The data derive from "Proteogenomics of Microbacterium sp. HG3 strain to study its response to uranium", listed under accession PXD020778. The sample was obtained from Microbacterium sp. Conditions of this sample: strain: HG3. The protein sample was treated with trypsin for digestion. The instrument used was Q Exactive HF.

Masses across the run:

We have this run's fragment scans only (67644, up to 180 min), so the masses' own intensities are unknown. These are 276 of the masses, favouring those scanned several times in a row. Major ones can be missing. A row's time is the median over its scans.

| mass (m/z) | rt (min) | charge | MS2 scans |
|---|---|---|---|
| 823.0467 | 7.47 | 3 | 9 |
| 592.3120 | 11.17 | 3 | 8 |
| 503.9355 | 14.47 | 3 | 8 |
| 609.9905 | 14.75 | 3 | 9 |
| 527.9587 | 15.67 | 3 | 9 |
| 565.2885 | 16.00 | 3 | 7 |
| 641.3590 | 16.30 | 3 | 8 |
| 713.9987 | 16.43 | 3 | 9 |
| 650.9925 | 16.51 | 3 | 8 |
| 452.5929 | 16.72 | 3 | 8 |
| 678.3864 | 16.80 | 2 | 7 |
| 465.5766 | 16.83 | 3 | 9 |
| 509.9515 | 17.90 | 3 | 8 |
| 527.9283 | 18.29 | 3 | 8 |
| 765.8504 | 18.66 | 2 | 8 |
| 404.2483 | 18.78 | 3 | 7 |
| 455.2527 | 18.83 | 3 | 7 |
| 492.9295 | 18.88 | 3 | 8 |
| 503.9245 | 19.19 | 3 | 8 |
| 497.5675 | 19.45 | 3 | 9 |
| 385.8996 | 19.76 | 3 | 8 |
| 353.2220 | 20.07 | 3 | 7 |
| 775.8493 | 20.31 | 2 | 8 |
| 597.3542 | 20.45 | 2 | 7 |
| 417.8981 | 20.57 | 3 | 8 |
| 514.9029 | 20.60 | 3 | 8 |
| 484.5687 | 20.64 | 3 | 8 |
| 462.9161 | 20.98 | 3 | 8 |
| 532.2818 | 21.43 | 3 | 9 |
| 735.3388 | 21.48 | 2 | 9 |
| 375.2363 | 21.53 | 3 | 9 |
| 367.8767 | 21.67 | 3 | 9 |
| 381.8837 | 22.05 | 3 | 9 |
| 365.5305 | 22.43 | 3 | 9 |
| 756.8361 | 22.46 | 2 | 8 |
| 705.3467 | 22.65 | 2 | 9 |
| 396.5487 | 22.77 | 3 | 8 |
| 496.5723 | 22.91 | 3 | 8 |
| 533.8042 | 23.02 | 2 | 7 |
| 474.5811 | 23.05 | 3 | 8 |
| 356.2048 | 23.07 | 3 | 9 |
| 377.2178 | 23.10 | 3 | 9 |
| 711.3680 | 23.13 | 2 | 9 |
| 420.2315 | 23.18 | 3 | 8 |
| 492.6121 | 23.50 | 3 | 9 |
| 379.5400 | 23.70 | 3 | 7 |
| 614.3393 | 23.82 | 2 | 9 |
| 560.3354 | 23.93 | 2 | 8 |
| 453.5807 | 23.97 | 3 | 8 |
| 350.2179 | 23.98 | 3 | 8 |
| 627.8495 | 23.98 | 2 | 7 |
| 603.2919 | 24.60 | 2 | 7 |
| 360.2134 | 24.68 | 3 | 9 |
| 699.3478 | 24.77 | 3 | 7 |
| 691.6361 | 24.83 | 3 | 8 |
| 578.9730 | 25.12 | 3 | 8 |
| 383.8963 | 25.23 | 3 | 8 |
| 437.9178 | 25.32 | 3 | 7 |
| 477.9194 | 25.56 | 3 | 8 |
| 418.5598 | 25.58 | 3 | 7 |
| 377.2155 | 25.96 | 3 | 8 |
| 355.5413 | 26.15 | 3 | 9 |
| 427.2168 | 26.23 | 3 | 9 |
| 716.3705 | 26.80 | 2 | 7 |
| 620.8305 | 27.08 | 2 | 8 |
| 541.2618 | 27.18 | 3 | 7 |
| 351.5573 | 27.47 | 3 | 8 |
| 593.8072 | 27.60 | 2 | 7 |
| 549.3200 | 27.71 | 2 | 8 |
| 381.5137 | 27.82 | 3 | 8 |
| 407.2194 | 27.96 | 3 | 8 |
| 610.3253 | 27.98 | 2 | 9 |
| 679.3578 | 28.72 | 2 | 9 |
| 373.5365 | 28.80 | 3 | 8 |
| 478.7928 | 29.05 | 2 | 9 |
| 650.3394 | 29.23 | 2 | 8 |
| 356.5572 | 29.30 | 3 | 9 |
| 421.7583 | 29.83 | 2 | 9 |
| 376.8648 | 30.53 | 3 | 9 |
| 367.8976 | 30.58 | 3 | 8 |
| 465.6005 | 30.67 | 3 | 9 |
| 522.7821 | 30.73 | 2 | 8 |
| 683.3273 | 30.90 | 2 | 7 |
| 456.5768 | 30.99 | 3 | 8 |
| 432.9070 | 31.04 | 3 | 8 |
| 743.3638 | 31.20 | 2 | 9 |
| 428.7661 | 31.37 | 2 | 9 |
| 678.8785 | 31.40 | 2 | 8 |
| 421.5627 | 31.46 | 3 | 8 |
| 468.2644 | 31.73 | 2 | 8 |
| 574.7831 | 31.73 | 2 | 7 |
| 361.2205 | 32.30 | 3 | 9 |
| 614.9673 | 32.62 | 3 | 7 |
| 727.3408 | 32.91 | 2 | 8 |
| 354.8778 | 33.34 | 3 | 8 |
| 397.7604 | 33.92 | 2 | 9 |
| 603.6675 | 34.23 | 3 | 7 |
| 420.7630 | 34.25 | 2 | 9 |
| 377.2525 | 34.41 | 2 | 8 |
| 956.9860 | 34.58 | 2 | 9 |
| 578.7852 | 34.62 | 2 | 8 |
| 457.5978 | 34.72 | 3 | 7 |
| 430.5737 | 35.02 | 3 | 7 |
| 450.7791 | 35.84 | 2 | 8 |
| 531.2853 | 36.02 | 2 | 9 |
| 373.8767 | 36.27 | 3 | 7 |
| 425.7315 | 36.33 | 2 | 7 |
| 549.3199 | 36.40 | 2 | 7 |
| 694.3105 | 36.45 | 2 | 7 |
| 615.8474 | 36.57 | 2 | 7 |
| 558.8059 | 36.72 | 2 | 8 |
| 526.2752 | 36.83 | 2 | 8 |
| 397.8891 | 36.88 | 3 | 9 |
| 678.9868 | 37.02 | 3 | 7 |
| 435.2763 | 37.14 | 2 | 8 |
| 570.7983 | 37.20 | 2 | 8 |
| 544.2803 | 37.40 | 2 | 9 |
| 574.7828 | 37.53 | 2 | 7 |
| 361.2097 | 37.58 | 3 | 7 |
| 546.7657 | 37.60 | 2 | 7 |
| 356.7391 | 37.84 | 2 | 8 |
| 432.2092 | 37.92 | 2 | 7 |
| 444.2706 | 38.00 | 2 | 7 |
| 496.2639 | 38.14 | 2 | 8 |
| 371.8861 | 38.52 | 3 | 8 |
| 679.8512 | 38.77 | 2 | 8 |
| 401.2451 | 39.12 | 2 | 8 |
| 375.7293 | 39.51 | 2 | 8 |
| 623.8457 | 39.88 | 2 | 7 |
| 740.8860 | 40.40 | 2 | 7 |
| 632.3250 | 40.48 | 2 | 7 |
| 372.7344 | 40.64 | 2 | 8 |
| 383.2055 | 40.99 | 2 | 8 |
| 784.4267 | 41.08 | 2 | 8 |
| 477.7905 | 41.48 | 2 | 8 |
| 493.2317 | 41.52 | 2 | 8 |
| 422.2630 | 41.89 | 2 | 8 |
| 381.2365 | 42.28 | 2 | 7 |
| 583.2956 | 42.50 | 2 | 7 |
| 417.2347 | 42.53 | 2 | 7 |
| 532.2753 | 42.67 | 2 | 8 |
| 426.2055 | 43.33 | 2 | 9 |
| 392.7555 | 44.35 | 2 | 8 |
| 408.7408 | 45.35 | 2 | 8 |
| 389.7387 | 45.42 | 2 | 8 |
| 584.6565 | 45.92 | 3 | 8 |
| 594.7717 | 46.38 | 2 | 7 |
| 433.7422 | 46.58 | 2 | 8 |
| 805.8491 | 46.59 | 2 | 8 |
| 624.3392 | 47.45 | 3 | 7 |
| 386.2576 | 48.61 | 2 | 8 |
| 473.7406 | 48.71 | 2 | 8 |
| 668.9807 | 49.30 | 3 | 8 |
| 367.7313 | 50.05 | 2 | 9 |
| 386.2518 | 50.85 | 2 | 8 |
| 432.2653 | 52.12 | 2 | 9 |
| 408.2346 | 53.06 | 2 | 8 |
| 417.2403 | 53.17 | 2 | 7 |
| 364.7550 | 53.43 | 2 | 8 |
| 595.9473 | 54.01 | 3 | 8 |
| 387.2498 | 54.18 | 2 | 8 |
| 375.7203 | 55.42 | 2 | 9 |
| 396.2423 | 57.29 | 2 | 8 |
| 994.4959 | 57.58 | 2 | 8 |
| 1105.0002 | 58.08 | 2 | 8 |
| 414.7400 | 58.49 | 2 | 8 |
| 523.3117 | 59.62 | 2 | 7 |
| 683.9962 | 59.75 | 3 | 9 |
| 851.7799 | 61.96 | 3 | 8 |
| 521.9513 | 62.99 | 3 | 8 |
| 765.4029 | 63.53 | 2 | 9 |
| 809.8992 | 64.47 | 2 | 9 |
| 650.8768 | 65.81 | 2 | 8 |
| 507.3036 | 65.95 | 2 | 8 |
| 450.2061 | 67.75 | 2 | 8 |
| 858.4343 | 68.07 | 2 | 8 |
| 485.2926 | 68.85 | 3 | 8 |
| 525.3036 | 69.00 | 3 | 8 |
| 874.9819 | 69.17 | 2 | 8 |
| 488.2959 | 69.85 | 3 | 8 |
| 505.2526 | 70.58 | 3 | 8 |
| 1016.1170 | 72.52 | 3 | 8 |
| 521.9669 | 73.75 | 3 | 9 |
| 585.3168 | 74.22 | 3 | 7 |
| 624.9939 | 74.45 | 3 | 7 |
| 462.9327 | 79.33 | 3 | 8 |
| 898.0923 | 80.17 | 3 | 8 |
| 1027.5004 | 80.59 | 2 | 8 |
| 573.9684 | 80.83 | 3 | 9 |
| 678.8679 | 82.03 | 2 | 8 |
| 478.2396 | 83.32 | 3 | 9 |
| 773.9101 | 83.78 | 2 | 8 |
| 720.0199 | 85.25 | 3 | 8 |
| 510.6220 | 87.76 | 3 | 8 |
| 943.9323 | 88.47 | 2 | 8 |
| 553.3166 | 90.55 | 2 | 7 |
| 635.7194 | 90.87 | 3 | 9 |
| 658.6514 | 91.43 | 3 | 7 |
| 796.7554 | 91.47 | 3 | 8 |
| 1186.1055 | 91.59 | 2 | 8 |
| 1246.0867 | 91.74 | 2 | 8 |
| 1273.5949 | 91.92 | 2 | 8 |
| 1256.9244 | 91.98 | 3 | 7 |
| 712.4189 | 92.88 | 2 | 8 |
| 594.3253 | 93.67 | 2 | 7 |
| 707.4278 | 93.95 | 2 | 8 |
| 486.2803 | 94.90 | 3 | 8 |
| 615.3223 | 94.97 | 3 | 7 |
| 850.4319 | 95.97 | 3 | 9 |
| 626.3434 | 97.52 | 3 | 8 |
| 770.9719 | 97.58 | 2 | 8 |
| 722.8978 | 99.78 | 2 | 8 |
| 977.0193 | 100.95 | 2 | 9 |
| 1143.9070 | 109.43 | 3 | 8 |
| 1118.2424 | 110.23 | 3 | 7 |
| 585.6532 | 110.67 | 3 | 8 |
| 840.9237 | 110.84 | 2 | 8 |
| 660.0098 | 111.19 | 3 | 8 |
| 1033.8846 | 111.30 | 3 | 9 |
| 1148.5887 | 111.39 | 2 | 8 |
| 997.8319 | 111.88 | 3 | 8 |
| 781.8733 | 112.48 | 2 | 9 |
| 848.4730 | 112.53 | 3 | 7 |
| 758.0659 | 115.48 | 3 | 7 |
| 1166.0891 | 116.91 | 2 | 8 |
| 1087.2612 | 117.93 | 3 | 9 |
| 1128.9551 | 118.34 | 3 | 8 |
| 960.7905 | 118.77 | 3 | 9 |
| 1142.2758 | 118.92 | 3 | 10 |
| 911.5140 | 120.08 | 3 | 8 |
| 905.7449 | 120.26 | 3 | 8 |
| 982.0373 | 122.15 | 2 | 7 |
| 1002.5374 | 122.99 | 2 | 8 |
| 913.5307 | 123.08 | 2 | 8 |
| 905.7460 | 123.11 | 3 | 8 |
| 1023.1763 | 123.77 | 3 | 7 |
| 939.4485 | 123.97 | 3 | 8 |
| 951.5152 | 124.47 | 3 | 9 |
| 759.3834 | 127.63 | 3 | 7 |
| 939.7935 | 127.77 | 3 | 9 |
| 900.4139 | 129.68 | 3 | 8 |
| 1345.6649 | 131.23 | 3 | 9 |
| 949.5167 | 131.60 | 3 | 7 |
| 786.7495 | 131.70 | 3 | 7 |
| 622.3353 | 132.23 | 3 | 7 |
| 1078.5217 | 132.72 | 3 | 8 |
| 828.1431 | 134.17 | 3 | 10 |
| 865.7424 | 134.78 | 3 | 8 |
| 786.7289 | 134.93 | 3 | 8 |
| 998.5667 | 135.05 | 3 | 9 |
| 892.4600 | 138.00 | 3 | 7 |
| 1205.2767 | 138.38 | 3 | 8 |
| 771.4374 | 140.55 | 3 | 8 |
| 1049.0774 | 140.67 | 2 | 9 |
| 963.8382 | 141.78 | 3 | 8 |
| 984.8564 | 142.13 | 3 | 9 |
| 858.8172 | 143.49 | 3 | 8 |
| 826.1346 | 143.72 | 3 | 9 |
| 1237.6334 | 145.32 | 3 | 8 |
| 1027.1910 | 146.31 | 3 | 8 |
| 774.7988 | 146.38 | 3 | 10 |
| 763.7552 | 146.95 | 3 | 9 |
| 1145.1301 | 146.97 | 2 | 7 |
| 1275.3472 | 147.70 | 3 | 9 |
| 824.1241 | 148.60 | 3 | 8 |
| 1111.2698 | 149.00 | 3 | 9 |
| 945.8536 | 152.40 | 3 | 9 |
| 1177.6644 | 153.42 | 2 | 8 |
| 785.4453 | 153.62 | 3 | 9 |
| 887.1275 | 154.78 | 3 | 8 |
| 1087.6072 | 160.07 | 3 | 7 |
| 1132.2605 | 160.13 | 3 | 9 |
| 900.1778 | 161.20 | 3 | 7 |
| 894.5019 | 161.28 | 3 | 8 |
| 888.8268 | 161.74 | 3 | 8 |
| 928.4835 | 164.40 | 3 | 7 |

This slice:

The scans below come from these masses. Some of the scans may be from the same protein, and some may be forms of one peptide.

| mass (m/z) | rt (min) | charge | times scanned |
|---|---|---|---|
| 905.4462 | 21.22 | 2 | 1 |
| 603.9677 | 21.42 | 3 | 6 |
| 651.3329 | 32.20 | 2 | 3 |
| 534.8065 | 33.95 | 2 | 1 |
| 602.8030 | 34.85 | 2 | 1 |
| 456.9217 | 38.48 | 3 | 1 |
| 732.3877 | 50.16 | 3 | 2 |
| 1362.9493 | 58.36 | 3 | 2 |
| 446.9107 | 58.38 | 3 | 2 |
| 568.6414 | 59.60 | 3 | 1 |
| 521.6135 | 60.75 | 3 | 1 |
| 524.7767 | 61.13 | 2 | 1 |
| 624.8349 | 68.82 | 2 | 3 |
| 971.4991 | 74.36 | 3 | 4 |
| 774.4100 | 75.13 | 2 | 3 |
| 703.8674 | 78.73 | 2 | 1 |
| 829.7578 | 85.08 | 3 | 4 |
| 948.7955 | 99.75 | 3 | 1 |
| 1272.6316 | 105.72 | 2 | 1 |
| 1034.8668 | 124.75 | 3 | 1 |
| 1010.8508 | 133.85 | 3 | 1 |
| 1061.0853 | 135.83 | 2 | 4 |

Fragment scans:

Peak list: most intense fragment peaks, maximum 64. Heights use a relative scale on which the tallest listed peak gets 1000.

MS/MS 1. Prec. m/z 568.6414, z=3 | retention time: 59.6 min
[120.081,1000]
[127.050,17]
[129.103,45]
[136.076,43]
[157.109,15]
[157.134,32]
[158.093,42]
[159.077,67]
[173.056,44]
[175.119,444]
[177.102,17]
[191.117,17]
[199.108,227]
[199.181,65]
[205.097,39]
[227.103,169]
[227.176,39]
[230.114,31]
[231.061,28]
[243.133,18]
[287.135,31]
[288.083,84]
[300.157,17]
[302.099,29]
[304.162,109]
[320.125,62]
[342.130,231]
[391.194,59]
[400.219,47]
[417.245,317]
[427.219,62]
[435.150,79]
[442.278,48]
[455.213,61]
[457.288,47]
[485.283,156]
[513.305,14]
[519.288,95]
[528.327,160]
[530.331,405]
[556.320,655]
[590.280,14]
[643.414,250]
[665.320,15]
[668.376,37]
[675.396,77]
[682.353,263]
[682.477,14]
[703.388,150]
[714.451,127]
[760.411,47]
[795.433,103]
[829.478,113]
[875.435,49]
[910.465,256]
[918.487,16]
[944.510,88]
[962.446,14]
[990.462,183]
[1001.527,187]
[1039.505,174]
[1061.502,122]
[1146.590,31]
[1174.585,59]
Peak labels: y1+ +R at 175.119 | y2+ +E at 304.162 | y3+ +L at 417.245 | y4+ +I at 530.331 | y5+ +L at 643.414 | y6+ +A at 714.451 | y7+ +D at 829.478 | y8+ +D at 944.510 | y9+ +G at 1001.527 | b5+ at 485.283 | b6+ +A at 556.320 | b7+ +F at 703.388 | b8+ +G at 760.411 | b9+ +D at 875.435 | b10+ +D at 990.462 | b11+ +A at 1061.502 | b12+ +L at 1174.585 | y1-H2O+ at 157.109 | y1-NH3+ at 158.093 | y2-NH3+ at 287.135 | y3-NH3+ at 400.219 | y4-NH3+ at 513.305 | b2-NH3++ at 120.081 | a5+ at 457.288 | a6+ at 528.327 | a7+ at 675.396 | a12+ at 1146.590 | internal-AS at 159.077 | internal-GD at 173.056 | internal-FG-CO at 177.102 | internal-LI-CO at 199.181 | internal-FG at 205.097 | internal-LI at 227.176 | internal-ASA at 230.114 | internal-DD at 231.061 | internal-LE at 243.133 | internal-GDD at 288.083 | internal-DAL at 300.157 | internal-DDA at 302.099 | internal-FGD at 320.125 | internal-FGDD at 435.150
Ranked matches:
* RVASAAFGDDALILER: high

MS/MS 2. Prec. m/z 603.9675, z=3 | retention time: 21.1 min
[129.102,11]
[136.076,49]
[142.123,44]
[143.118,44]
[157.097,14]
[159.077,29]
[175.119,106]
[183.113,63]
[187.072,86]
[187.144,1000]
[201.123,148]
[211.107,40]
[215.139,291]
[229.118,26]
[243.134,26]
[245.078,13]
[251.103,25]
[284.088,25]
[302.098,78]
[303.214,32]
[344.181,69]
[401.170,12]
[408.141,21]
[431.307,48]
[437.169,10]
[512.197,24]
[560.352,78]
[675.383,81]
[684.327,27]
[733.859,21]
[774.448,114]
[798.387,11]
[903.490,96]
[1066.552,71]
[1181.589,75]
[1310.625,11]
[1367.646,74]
Peak labels: y1+ +R at 175.119 | y2+ +K at 303.214 | y3+ +K at 431.307 | y4+ +E at 560.352 | y5+ +D at 675.383 | y6+ +V at 774.448 | y7+ +E at 903.490 | y8+ +Y at 1066.552 | y9+ +D at 1181.589 | y10+ +E at 1310.625 | y11+ +G at 1367.646 | y11++ at 684.327 | y12++ +V at 733.859 | y13++ +E at 798.387 | b2+ +TL at 215.139 | b3+ +E at 344.181 | a2+ at 187.144 | internal-VG-CO at 129.102 | internal-VG at 157.097 | internal-GE-CO at 159.077 | internal-GE at 187.072 | internal-EV-CO at 201.123 | internal-EV-H2O at 211.107 | internal-EV at 229.118 | internal-LE at 243.134 | internal-ED at 245.078 | internal-GED-H2O at 284.088 | internal-GED at 302.098 | internal-VGED at 401.170 | internal-EDY at 408.141 | immonium Y at 136.076
Ranked matches:
* TLEVGEDYEVDEKKR: high

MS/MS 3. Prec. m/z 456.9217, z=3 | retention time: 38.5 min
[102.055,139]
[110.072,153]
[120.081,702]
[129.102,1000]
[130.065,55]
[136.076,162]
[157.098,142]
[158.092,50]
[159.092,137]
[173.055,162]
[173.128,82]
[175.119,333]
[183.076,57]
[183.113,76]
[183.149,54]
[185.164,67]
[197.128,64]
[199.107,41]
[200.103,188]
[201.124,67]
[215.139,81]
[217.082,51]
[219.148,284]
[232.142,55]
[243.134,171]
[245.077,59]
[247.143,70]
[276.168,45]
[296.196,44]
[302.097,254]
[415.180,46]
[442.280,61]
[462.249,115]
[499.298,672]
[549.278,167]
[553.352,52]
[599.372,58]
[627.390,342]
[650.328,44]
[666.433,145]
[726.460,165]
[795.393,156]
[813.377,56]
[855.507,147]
Peak labels: y1+ +R at 175.119 | y2+ +G at 232.142 | y4+ +PL at 442.280 | y5+ +G at 499.298 | y6+ +K at 627.390 | y7+ +V at 726.460 | y8+ +E at 855.507 | b2+ +VG at 157.098 | y1-NH3+ at 158.092 | a2+ at 129.102 | internal-GD at 173.055 | internal-EL-CO at 215.139 | internal-DE-CO at 217.082 | internal-EL at 243.134 | internal-DE at 245.077 | internal-GDE at 302.097 | internal-GDEL at 415.180 | immonium E at 102.055
Ranked matches:
* VGDELEVKGPLGR: high

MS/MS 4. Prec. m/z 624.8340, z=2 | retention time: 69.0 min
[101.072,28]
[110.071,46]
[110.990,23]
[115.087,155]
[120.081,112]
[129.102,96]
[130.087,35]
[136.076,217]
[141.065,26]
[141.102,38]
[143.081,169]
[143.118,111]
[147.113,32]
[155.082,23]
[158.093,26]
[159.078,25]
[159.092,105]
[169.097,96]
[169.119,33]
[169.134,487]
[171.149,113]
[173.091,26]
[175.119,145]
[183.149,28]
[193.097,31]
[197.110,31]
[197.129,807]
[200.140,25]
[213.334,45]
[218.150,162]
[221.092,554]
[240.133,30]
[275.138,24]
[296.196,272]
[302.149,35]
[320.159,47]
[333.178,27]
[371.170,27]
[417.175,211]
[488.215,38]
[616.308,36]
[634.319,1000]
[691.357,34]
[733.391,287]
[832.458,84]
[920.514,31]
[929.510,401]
Peak labels: y1+ +K at 147.113 | y2+ +A at 218.150 | y3+ +D at 333.178 | y6+ +PGF at 634.319 | y7+ +V at 733.391 | y8+ +V at 832.458 | y9+ +P at 929.510 | b2+ +YG at 221.092 | b3+ +V at 320.159 | y1-H2O+ at 129.102 | y1-NH3+ at 130.087 | y2-H2O+ at 200.140 | y6-H2O+ at 616.308 | b3-H2O+ at 302.149 | a2+ at 193.097 | internal-PG at 155.082 | internal-VP-CO at 169.134 | internal-VP at 197.129 | internal-VPV at 296.196 | internal-PGFD at 417.175 | internal-PGFDA at 488.215 | immonium F at 120.081 | immonium Y at 136.076
Ranked matches:
* YGVPVVPGFDAK: high

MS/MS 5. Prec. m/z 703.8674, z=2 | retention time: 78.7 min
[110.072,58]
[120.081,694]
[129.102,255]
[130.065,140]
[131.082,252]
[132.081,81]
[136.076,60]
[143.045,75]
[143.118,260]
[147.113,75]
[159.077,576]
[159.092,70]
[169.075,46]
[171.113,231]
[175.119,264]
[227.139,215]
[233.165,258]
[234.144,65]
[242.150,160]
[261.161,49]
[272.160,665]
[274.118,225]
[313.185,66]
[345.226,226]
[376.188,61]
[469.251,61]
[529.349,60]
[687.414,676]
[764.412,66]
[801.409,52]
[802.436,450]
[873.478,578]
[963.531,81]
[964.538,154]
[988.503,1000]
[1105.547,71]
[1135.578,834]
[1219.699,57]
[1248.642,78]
Peak labels: y1+ +R at 175.119 | y3+ +GL at 345.226 | y5+ +AL at 529.349 | y7+ +GT at 687.414 | y8+ +D at 802.436 | y9+ +A at 873.478 | y10+ +D at 988.503 | y11+ +F at 1135.578 | y12+ +L at 1248.642 | b2+ +SA at 159.077 | b3+ +L at 272.160 | a2+ at 131.082 | internal-LG-CO at 143.118 | internal-LG at 171.113 | internal-LF-CO at 233.165 | internal-ALG at 242.150 | internal-LF at 261.161 | internal-LFD at 376.188 | immonium F at 120.081
Ranked matches:
* SALFDADGTALGLR: high

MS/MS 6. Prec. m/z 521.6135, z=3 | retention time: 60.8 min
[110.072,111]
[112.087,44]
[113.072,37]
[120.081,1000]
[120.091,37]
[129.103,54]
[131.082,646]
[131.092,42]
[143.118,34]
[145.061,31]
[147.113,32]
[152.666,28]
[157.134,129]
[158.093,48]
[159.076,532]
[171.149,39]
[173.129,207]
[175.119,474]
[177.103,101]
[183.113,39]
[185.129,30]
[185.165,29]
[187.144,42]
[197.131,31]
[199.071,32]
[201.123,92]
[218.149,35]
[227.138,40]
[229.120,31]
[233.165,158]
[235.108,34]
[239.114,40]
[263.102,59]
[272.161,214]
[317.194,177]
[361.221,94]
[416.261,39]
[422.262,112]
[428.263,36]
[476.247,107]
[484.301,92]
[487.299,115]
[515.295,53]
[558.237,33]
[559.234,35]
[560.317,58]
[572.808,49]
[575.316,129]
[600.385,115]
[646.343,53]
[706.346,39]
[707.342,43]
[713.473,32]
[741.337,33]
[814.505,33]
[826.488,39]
Compared with scan 5, the neutral mass is about 156.10 Da heavier. Shared peaks include scan 5's b2+, b3+ and y1+.
Peak labels: y1+ +R at 175.119 | y8++ at 422.262 | y10++ +AD at 515.295 | y11++ +D at 572.808 | y12++ +F at 646.343 | b2+ +SA at 159.076 | b3+ +L at 272.161 | y1-NH3+ at 158.093 | y4-NH3+ at 484.301 | y8-NH3+ at 826.488 | a2+ at 131.082 | internal-AL-CO at 157.134 | internal-AL at 185.129 | internal-FD-CO at 235.108 | internal-FD at 263.102 | immonium R-NH3 at 112.087 | immonium F at 120.081
Ranked matches:
* SALFDADGTALGLRR: fairly high

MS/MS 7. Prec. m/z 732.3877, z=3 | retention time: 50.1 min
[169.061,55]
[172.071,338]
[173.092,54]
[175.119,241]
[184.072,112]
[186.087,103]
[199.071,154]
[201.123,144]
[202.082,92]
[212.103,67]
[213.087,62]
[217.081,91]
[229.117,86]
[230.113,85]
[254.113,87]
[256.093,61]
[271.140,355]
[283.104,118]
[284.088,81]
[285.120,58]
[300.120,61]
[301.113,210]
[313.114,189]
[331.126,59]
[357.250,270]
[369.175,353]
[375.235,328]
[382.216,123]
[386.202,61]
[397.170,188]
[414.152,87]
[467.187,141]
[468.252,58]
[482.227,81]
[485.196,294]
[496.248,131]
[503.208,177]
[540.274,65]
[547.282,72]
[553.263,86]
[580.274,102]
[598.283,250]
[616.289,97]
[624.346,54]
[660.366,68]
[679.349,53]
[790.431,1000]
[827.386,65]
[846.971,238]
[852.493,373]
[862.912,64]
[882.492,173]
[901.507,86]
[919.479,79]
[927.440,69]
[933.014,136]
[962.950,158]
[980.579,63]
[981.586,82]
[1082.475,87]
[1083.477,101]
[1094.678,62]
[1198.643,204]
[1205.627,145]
Peak labels: y1+ +R at 175.119 | y3+ +TV at 375.235 | y5+ +GD at 547.282 | y6+ +I at 660.366 | y8+ +LQ at 901.507 | y11+ +PAE at 1198.643 | y15++ at 790.431 | y16++ +L at 846.971 | y17++ +A at 882.492 | y18++ +T at 933.014 | b3+ +GGS at 202.082 | b4+ +E at 331.126 | b6+ +TA at 503.208 | b7+ +L at 616.289 | y7-NH3++ at 386.202 | b3-H2O+ at 184.072 | b4-H2O+ at 313.114 | b6-H2O+ at 485.196 | b7-H2O+ at 598.283 | internal-TA at 173.092 | internal-SE-H2O at 199.071 | internal-TV at 201.123 | internal-SE at 217.081 | internal-PAGR at 382.216
Ranked matches:
* GGSETALPAGRPAELQIGDTVR: high

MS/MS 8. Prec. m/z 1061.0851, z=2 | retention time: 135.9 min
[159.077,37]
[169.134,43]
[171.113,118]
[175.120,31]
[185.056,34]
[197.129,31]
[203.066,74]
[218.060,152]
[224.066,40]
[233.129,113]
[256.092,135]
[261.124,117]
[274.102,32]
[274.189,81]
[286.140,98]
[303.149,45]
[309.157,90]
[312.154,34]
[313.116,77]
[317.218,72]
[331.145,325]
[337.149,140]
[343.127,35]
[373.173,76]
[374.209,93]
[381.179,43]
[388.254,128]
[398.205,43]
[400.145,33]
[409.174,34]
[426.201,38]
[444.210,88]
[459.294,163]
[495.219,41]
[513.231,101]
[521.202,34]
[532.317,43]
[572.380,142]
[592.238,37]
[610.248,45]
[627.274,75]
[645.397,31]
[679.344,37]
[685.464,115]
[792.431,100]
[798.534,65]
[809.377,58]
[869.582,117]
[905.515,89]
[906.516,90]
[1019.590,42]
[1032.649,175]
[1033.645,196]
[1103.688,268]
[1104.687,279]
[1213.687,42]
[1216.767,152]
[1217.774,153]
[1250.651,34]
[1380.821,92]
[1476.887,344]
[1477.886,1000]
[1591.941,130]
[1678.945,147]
Peak labels: y3+ +GLK at 317.218 | y4+ +A at 388.254 | y5+ +A at 459.294 | y6+ +L at 572.380 | y7+ +L at 685.464 | y9+ +AL at 869.582 | y10+ +Y at 1032.649 | y11+ +A at 1103.688 | y12+ +L at 1216.767 | y14+ +PY at 1476.887 | b2+ +GI at 171.113 | b3+ +D at 286.140 | b4+ +S at 373.173 | b5+ +A at 444.210 | b5-H2O+ at 426.201 | b6-H2O+ at 513.231 | b7-H2O+ at 627.274 | internal-DSA-H2O at 256.092 | internal-DSA at 274.102 | internal-PYL at 374.209 | internal-PYLAYA at 679.344 | y10+ isotope at 1033.645 | y11+ isotope at 1104.687 | y12+ isotope at 1217.774
Ranked matches:
* GIDSASNPYLAYALLLAAGLK: high

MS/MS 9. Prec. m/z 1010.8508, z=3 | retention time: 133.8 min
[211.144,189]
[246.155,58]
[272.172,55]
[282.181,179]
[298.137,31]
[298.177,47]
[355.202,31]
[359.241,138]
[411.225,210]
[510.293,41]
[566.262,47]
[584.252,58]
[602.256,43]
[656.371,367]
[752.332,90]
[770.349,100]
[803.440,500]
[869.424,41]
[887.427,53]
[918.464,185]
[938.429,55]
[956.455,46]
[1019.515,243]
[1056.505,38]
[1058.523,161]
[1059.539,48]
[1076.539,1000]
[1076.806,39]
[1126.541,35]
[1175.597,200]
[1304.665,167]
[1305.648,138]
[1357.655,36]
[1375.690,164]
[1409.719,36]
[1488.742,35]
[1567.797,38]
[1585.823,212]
Peak labels: y2+ +AR at 246.155 | y3+ +L at 359.241 | y6+ +PAE at 656.371 | y7+ +F at 803.440 | y8+ +D at 918.464 | y9+ +T at 1019.515 | y10+ +G at 1076.539 | y11+ +V at 1175.597 | y12+ +E at 1304.665 | y13+ +A at 1375.690 | y14+ +I at 1488.742 | y15+ +P at 1585.823 | b6+ at 602.256 | b9+ +SVV at 887.427 | y10-H2O+ at 1058.523 | y13-H2O+ at 1357.655 | y15-H2O+ at 1567.797 | b6-H2O+ at 584.252 | b8-H2O+ at 770.349 | b9-H2O+ at 869.424 | b10-H2O+ at 956.455 | b12-H2O+ at 1126.541 | internal-PI at 211.144 | internal-PIA at 282.181 | internal-PAE at 298.137 | internal-SPI at 298.177 | internal-PIAE at 411.225 | internal-PIAEV at 510.293
Ranked matches:
* AADGTWSVVSVALTSPIAEVGTDFPAELAR: fairly high

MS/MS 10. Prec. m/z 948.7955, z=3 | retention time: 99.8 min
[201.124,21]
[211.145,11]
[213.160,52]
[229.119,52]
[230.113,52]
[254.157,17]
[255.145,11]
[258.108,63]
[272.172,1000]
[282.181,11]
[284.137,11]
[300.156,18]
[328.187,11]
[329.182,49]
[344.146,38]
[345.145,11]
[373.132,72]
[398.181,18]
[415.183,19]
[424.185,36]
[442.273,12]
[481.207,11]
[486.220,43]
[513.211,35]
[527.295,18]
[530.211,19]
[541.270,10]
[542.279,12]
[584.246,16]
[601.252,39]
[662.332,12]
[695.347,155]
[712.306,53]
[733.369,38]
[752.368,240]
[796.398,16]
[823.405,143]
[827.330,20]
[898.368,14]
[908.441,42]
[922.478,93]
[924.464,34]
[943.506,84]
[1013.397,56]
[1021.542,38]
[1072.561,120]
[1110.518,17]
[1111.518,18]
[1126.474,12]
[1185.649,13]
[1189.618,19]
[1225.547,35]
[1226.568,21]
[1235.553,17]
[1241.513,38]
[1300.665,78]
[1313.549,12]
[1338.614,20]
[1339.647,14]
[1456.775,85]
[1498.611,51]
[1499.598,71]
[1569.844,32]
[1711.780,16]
Peak labels: y2+ +PR at 272.172 | y5+ +PGD at 541.270 | y7+ +PG at 695.347 | y8+ +G at 752.368 | y9+ +A at 823.405 | y10+ +V at 922.478 | y11+ +V at 1021.542 | b2+ +IV at 213.160 | b7+ at 796.398 | b8+ +Q at 924.464 | b10+ +DA at 1110.518 | b11+ +D at 1225.547 | y2-NH3+ at 255.145 | internal-DL-CO at 201.124 | internal-DL at 229.119 | internal-DAA at 258.108 | internal-PW at 284.137 | internal-ADL at 300.156 | internal-DLV at 328.187 | internal-DLD at 344.146 | internal-PWN at 398.181 | internal-DADL at 415.183 | internal-PGPGD at 424.185 | internal-PWND at 513.211 | internal-PWNDA at 584.246 | internal-PWNDAQ at 712.306 | b10+ isotope at 1111.518
Ranked matches:
* IVPWNDAQDADLDAADLVVAGPGPGDPR: fairly high

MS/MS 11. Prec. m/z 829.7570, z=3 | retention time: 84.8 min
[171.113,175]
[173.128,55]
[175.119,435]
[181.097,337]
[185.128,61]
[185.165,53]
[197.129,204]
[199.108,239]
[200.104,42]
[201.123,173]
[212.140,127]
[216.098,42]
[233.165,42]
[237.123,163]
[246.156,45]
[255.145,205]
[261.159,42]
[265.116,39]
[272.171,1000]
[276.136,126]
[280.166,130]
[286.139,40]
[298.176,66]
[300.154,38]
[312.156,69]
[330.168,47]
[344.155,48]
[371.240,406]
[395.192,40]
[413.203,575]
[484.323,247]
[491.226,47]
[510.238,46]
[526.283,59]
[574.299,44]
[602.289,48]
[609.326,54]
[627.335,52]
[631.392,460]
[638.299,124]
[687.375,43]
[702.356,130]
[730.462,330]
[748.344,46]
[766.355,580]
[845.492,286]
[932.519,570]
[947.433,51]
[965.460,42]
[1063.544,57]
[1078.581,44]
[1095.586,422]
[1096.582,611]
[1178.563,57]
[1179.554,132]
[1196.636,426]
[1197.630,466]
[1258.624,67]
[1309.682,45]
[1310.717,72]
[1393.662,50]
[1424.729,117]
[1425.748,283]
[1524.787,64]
Peak labels: y1+ +R at 175.119 | y2+ +P at 272.171 | y3+ +V at 371.240 | y4+ +L at 484.323 | y5+ +F at 631.392 | y6+ +V at 730.462 | y7+ +D at 845.492 | y8+ +S at 932.519 | y9+ +Y at 1095.586 | y10+ +T at 1196.636 | y12+ +DL at 1424.729 | b2+ +M(+15.99)K at 276.136 | b4+ +FS at 510.238 | b6+ +GA at 638.299 | b7+ +Q at 766.355 | b11+ at 1178.563 | y2-NH3+ at 255.145 | b2-CH4SO+ at 212.140 | b6-CH4SO+ at 574.299 | b7-CH4SO+ at 702.356 | b7-H2O+ at 748.344 | b9-NH3+ at 947.433 | internal-PT-CO at 171.113 | internal-TV-CO at 173.128 | internal-PT-H2O at 181.097 | internal-VP at 197.129 | internal-PT at 199.108 | internal-AQ at 200.104 | internal-TV at 201.123 | internal-SGA at 216.098 | internal-FL-CO at 233.165 | internal-TY-CO at 237.123 | internal-FL at 261.159 | internal-TY at 265.116 | internal-PTV-H2O at 280.166 | internal-PTV at 298.176 | internal-DLT-H2O at 312.156 | internal-DLT at 330.168 | internal-SGAQ at 344.155 | internal-PTVD at 413.203 | internal-PTVDL at 526.283 | internal-PTVDLT at 627.335 | y10+ isotope at 1197.630
Ranked matches:
* M(+15.99)KFSGAQPTVDLTYSDVFLVPR: high

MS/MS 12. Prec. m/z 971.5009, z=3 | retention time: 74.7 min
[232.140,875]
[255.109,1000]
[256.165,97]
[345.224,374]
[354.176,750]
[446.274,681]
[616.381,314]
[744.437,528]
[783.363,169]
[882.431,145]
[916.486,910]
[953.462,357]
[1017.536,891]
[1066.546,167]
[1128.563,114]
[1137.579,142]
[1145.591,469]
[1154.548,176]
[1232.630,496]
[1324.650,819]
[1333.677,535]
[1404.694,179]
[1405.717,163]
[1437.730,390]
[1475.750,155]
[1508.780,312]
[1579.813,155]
Peak labels: y2+ +GR at 232.140 | y3+ +L at 345.224 | y4+ +T at 446.274 | y6+ +GL at 616.381 | y7+ +Q at 744.437 | y9+ +GD at 916.486 | y10+ +T at 1017.536 | y11+ +Q at 1145.591 | y12+ +S at 1232.630 | y13+ +T at 1333.677 | y14+ +A at 1404.694 | y15+ +A at 1475.750 | b11+ at 1154.548 | b13+ +VA at 1324.650 | b14+ +I at 1437.730 | b15+ +A at 1508.780 | b16+ +A at 1579.813 | y11-NH3+ at 1128.563 | b3-H2O+ at 255.109 | b4-H2O+ at 354.176 | internal-AIA at 256.165
Ranked matches:
* NASVPADRIDDVAIAATSQTGDQGLTLGR: fairly high

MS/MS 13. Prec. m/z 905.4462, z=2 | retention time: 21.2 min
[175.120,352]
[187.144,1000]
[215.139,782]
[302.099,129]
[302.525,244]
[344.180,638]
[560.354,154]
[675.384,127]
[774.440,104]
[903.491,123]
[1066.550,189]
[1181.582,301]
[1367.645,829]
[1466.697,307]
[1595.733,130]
The same neutral mass as scan 2, in a different charge state and at about the same time. The peaks in common include scan 2's y1+, y4+, y5+, y6+, y7+, y8+, y9+ and y11+.
Peak labels: y1+ +R at 175.120 | y4+ +EKK at 560.354 | y5+ +D at 675.384 | y6+ +V at 774.440 | y7+ +E at 903.491 | y8+ +Y at 1066.550 | y9+ +D at 1181.582 | y11+ +GE at 1367.645 | y12+ +V at 1466.697 | y13+ +E at 1595.733 | b2+ +TL at 215.139 | b3+ +E at 344.180 | a2+ at 187.144 | internal-GED at 302.099
Ranked matches:
* TLEVGEDYEVDEKKR: high

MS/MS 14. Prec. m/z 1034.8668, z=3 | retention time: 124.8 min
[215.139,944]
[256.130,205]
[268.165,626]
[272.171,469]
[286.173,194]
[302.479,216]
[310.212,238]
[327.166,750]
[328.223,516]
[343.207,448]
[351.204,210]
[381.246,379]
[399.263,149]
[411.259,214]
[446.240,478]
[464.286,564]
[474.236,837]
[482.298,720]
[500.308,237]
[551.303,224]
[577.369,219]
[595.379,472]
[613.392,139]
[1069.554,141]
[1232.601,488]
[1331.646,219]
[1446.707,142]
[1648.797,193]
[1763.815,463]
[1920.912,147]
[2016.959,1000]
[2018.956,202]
Peak labels: y2+ +PR at 272.171 | y3+ +A at 343.207 | y5+ +AH at 551.303 | y9+ at 1069.554 | y10+ +Y at 1232.601 | y12+ +DV at 1446.707 | y14+ +TT at 1648.797 | y15+ +D at 1763.815 | y18+ +PGV at 2016.959 | b2+ +TL at 215.139 | b3+ +L at 328.223 | b4+ +A at 399.263 | b5+ +T at 500.308 | b6+ +L at 613.392 | b3-H2O+ at 310.212 | b4-H2O+ at 381.246 | b5-H2O+ at 482.298 | b6-H2O+ at 595.379 | internal-PTG at 256.130 | internal-LAT-H2O at 268.165 | internal-LAT at 286.173 | internal-PTGA at 327.166 | internal-PTGAF at 474.236
Ranked matches:
* TLLATLPTGAFPGVDTTDVYEFLEAHAPR: high

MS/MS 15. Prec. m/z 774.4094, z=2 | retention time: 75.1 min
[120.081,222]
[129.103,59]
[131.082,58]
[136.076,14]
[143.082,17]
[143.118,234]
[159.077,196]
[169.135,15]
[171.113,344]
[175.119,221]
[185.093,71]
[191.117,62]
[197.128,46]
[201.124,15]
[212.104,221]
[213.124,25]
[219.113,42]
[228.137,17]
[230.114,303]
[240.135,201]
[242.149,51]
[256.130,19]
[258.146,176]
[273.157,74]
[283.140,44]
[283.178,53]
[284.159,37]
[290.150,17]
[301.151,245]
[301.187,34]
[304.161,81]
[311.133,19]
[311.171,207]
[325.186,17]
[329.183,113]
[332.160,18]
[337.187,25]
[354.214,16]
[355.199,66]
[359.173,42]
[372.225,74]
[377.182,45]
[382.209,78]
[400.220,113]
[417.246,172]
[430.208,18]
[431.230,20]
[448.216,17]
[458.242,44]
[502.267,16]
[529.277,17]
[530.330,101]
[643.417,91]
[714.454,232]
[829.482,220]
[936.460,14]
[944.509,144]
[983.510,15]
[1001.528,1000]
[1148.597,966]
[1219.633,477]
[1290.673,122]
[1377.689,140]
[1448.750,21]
Against scan 1, this peptide measures about 156.10 Da lighter. Recurring here: scan 1's y2+, y3+, y4+, y5+, y6+, y7+, y8+ and y9+. Moved by the same mass: that scan's b5+ to 329.183 (b4+ here), b6+ to 400.220 (b5+ here).
Peak labels: y1+ +R at 175.119 | y2+ +E at 304.161 | y3+ +L at 417.246 | y4+ +I at 530.330 | y5+ +L at 643.417 | y6+ +A at 714.454 | y7+ +D at 829.482 | y8+ +D at 944.509 | y9+ +G at 1001.528 | y10+ +F at 1148.597 | y11+ +A at 1219.633 | y12+ +A at 1290.673 | y14+ +AS at 1448.750 | b2+ +VA at 171.113 | b3+ +S at 258.146 | b4+ +A at 329.183 | b5+ +A at 400.220 | y9-H2O+ at 983.510 | b3-H2O+ at 240.135 | b4-H2O+ at 311.171 | b5-H2O+ at 382.209 | b6-H2O+ at 529.277 | a2+ at 143.118 | a4+ at 301.187 | a5+ at 372.225 | internal-AS-CO at 131.082 | internal-AA at 143.082 | internal-AS at 159.077 | internal-AF-CO at 191.117 | internal-ASA-H2O at 212.104 | internal-AF at 219.113 | internal-ASA at 230.114 | internal-AAF at 290.150 | internal-ASAA at 301.151 | internal-SAAF at 377.182 | immonium F at 120.081
Ranked matches:
* VASAAFGDDALILER: high

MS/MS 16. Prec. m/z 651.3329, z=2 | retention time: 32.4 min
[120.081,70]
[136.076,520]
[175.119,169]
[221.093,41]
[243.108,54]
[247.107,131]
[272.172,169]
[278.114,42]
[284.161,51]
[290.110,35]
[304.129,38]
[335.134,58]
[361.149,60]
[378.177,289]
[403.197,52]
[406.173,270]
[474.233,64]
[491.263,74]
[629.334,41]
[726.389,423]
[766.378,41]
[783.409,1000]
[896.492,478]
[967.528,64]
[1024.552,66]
Peak labels: y1+ +R at 175.119 | y2+ +P at 272.172 | y6+ at 629.334 | y7+ +P at 726.389 | y8+ +G at 783.409 | y9+ +I at 896.492 | y10+ +A at 967.528 | y11+ +G at 1024.552 | b3+ +GGY at 278.114 | b4+ +G at 335.134 | b5+ +A at 406.173 | y8-NH3+ at 766.378 | a5+ at 378.177 | internal-GY at 221.093 | internal-SVP at 284.161 | immonium Y at 136.076
Ranked matches:
* GGYGAIGPGNSVPR: high

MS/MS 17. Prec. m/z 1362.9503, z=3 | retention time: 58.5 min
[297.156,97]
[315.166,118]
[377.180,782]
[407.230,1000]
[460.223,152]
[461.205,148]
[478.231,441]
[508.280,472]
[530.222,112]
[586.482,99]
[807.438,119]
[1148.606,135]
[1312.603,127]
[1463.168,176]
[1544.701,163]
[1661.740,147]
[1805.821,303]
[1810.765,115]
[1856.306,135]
Peak labels: y3+ +PYK at 407.230 | y4+ +T at 508.280 | y7+ +GNK at 807.438 | y11+ at 1148.606 | b3+ +YNV at 377.180 | b4+ +T at 478.231 | b4-H2O+ at 460.223 | b4-NH3+ at 461.205 | internal-NVT-H2O at 297.156 | internal-NVT at 315.166
Ranked matches:
* YNVTSNSSFYSVDSEEGAWNTGREEEGGNLGNKTPYK: low

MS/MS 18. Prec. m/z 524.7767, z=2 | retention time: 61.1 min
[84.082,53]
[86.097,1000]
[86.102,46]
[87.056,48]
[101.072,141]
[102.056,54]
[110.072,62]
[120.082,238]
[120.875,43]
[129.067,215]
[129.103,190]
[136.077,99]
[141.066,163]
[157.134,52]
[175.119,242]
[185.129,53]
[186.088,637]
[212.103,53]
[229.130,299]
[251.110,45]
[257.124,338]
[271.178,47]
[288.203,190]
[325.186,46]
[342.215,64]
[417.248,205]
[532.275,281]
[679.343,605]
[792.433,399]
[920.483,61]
Peak labels: y1+ +R at 175.119 | y2+ +L at 288.203 | y3+ +E at 417.248 | y4+ +D at 532.275 | y5+ +F at 679.343 | y6+ +L at 792.433 | y8+ +GA at 920.483 | b2+ +AG at 129.067 | b3+ +G at 186.088 | b4+ +A at 257.124 | y2-NH3+ at 271.178 | a2+ at 101.072 | a4+ at 229.130 | internal-AL-CO at 157.134 | internal-AL at 185.129 | immonium L/I at 86.097 | immonium E at 102.056 | immonium F at 120.082
Ranked matches:
* AGGALFDELR: high

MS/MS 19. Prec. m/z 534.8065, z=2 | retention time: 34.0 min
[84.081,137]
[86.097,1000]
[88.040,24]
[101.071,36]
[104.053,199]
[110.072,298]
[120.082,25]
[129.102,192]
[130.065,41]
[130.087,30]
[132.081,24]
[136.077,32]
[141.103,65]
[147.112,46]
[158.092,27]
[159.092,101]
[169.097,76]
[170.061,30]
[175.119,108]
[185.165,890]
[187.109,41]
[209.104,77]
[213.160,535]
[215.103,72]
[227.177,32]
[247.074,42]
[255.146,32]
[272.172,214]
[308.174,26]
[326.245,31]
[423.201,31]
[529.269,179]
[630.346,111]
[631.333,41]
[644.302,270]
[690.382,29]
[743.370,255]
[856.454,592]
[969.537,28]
Peak labels: y1+ +R at 175.119 | y2+ +P at 272.172 | y4+ +QE at 529.269 | y5+ +D at 644.302 | y6+ +V at 743.370 | y7+ +L at 856.454 | y8+ +I at 969.537 | b2+ +VI at 213.160 | b3+ +L at 326.245 | y1-NH3+ at 158.092 | y2-NH3+ at 255.146 | a2+ at 185.165 | internal-VD-CO at 187.109 | internal-VD at 215.103 | internal-IL at 227.177 | immonium L/I at 86.097 | immonium D at 88.040 | immonium Q at 101.071
Ranked matches:
* VILVDQEPR: high

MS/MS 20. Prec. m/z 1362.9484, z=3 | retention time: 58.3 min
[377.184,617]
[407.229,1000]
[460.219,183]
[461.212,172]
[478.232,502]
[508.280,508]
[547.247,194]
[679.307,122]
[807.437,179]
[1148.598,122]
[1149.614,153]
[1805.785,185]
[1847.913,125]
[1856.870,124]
Peak labels: y3+ +PYK at 407.229 | y4+ +T at 508.280 | y7+ +GNK at 807.437 | y11+ at 1148.598 | b3+ +YNV at 377.184 | b4+ +T at 478.232 | b6+ +SN at 679.307 | b4-H2O+ at 460.219 | b4-NH3+ at 461.212 | b5-H2O+ at 547.247
Ranked matches:
* YNVTSNSSFYSVDSEEGAWNTGREEEGGNLGNKTPYK: low

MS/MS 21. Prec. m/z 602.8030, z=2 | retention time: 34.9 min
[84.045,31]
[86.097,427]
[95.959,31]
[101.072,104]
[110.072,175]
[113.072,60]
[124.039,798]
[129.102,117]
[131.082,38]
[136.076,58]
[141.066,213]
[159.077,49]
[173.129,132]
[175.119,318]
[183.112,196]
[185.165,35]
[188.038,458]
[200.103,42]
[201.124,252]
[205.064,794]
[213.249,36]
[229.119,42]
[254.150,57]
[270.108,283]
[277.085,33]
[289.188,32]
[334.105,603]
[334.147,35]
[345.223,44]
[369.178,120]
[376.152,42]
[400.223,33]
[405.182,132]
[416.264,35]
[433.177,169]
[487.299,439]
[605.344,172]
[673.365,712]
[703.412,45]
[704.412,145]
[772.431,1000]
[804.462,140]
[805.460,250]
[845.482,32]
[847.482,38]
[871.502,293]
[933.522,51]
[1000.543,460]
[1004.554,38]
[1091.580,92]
Peak labels: y1+ +R at 175.119 | y3+ +GL at 345.223 | y4+ +A at 416.264 | y5+ +A at 487.299 | y7+ +AD at 673.365 | y8+ +V at 772.431 | y9+ +V at 871.502 | y10+ +E at 1000.543 | b2+ +GM(+15.99) at 205.064 | b3+ +E at 334.105 | b4+ +V at 433.177 | b2-CH4SO+ at 141.066 | b3-CH4SO+ at 270.108 | b4-CH4SO+ at 369.178 | a4+ at 405.182 | internal-AAG at 200.103 | internal-EV-CO at 201.124 | internal-EV at 229.119 | internal-M(+15.99)E at 277.085 | internal-M(+15.99)EV at 376.152 | immonium E-H2O at 84.045 | immonium L/I at 86.097
Ranked matches:
* GM(+15.99)EVVADAAGLR: high

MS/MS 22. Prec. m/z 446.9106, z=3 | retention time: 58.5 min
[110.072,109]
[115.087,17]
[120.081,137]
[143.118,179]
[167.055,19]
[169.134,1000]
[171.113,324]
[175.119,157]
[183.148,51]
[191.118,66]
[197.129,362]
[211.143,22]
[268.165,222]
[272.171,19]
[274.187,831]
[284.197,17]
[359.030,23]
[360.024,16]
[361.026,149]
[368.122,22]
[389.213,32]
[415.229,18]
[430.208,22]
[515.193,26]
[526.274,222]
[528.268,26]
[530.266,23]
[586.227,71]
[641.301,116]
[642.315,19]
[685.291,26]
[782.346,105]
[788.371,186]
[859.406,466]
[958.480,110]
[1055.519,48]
Peak labels: y1+ +R at 175.119 | y2+ +V at 274.187 | y3+ +D at 389.213 | y4+ +H at 526.274 | y5+ +D at 641.301 | y6+ +F at 788.371 | y7+ +A at 859.406 | y7++ at 430.208 | y8+ +V at 958.480 | y9+ +P at 1055.519 | y9++ at 528.268 | b2+ +LG at 171.113 | b3+ +L at 284.197 | a2+ at 143.118 | internal-PV-CO at 169.134 | internal-LP-CO at 183.148 | internal-PV at 197.129 | internal-LP at 211.143 | internal-GLP at 268.165 | internal-DHD at 368.122 | internal-FDHD at 515.193 | immonium H at 110.072 | immonium F at 120.081
Ranked matches:
* LGLPVAFDHDVR: high

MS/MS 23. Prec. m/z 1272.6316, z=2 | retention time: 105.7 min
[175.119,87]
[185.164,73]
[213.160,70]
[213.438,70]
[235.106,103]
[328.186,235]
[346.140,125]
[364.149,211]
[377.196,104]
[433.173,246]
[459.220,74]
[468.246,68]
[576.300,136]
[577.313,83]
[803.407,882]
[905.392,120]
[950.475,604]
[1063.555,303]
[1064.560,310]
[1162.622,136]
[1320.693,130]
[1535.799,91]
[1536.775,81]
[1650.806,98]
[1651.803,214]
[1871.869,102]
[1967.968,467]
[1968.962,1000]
Peak labels: none made
Ranked matches: unidentified
Part of the spectrum fits: LVDFTPGYDTNSAVLFPETVAMR, charge 2, m/z 1272.13; its peaks: y1+ at 175.119 | b2+ at 213.160 | b3+ at 328.186 | y3+ at 377.196 | b5+ at 576.300 | y5+ at 577.313 | y7+ at 803.407 | y8+ at 950.475 | y9+ at 1063.555 | y10+ at 1162.622 | y12+ at 1320.693 | y15+ at 1650.806

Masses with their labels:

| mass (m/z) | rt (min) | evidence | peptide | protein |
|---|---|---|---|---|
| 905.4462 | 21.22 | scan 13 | TLEVGEDYEVDEKKR | - |
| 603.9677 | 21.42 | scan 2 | TLEVGEDYEVDEKKR | - |
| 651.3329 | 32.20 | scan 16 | GGYGAIGPGNSVPR | FAD-binding dehydrogenase (A0ACD4B1E7) |
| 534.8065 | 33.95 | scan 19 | VILVDQEPR | FAD-binding dehydrogenase (A0ACD4B1E7) |
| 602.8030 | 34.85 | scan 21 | GM(+15.99)EVVADAAGLR | biotin carboxylase (A0AAD3X595) |
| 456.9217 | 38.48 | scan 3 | VGDELEVKGPLGR | - |
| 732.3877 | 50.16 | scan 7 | GGSETALPAGRPAELQIGDTVR | - |
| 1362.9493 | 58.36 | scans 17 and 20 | YNVTSNSSFYSVDSEEGAWNTGREEEGGNLGNKTPYK (uncertain) | - |
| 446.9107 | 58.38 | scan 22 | LGLPVAFDHDVR | ROK family protein (A0AAD3ZX84) |
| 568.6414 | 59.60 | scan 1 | RVASAAFGDDALILER | biotin carboxylase (A0AAD3X595) |
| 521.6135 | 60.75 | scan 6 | SALFDADGTALGLRR | ROK family protein (A0AAD3ZX84) |
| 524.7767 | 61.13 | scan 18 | AGGALFDELR | ROK family protein (A0AAD3ZX84) |
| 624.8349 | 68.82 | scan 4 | YGVPVVPGFDAK | biotin carboxylase (A0AAD3X595) |
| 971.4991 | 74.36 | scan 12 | NASVPADRIDDVAIAATSQTGDQGLTLGR | - |
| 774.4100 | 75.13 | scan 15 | VASAAFGDDALILER | biotin carboxylase (A0AAD3X595) |
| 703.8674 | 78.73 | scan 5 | SALFDADGTALGLR | ROK family protein (A0AAD3ZX84) |
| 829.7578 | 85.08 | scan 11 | M(+15.99)KFSGAQPTVDLTYSDVFLVPR | - |
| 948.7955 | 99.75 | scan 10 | IVPWNDAQDADLDAADLVVAGPGPGDPR | - |
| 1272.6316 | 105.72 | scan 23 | unassigned | - |
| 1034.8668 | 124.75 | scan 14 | TLLATLPTGAFPGVDTTDVYEFLEAHAPR | HTH cro/C1-type domain-containing protein (A0A4Y4B4X3) |
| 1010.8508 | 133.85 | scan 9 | AADGTWSVVSVALTSPIAEVGTDFPAELAR | - |
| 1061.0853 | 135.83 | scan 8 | GIDSASNPYLAYALLLAAGLK | - |

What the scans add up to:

- Scans 1, 4, 15 and 21: 4 peptides of biotin carboxylase (F6W70_08055, A0AAD3X595, Microbacterium maritypicum). These scans cover residues 138-149, 179-190 and 198-213 of its 645 residues.
- Scans 5, 6, 18 and 22: 4 peptides of ROK family protein (F6W70_16270, A0AAD3ZX84, Microbacterium maritypicum). These scans cover residues 46-60, 133-144 and 284-293 of its 330 residues.
- Scans 16 and 19: 2 peptides of FAD-binding dehydrogenase (NMQ05_09385, A0ACD4B1E7, Microbacterium maritypicum). These scans cover residues 33-41 and 129-142 of its 554 residues.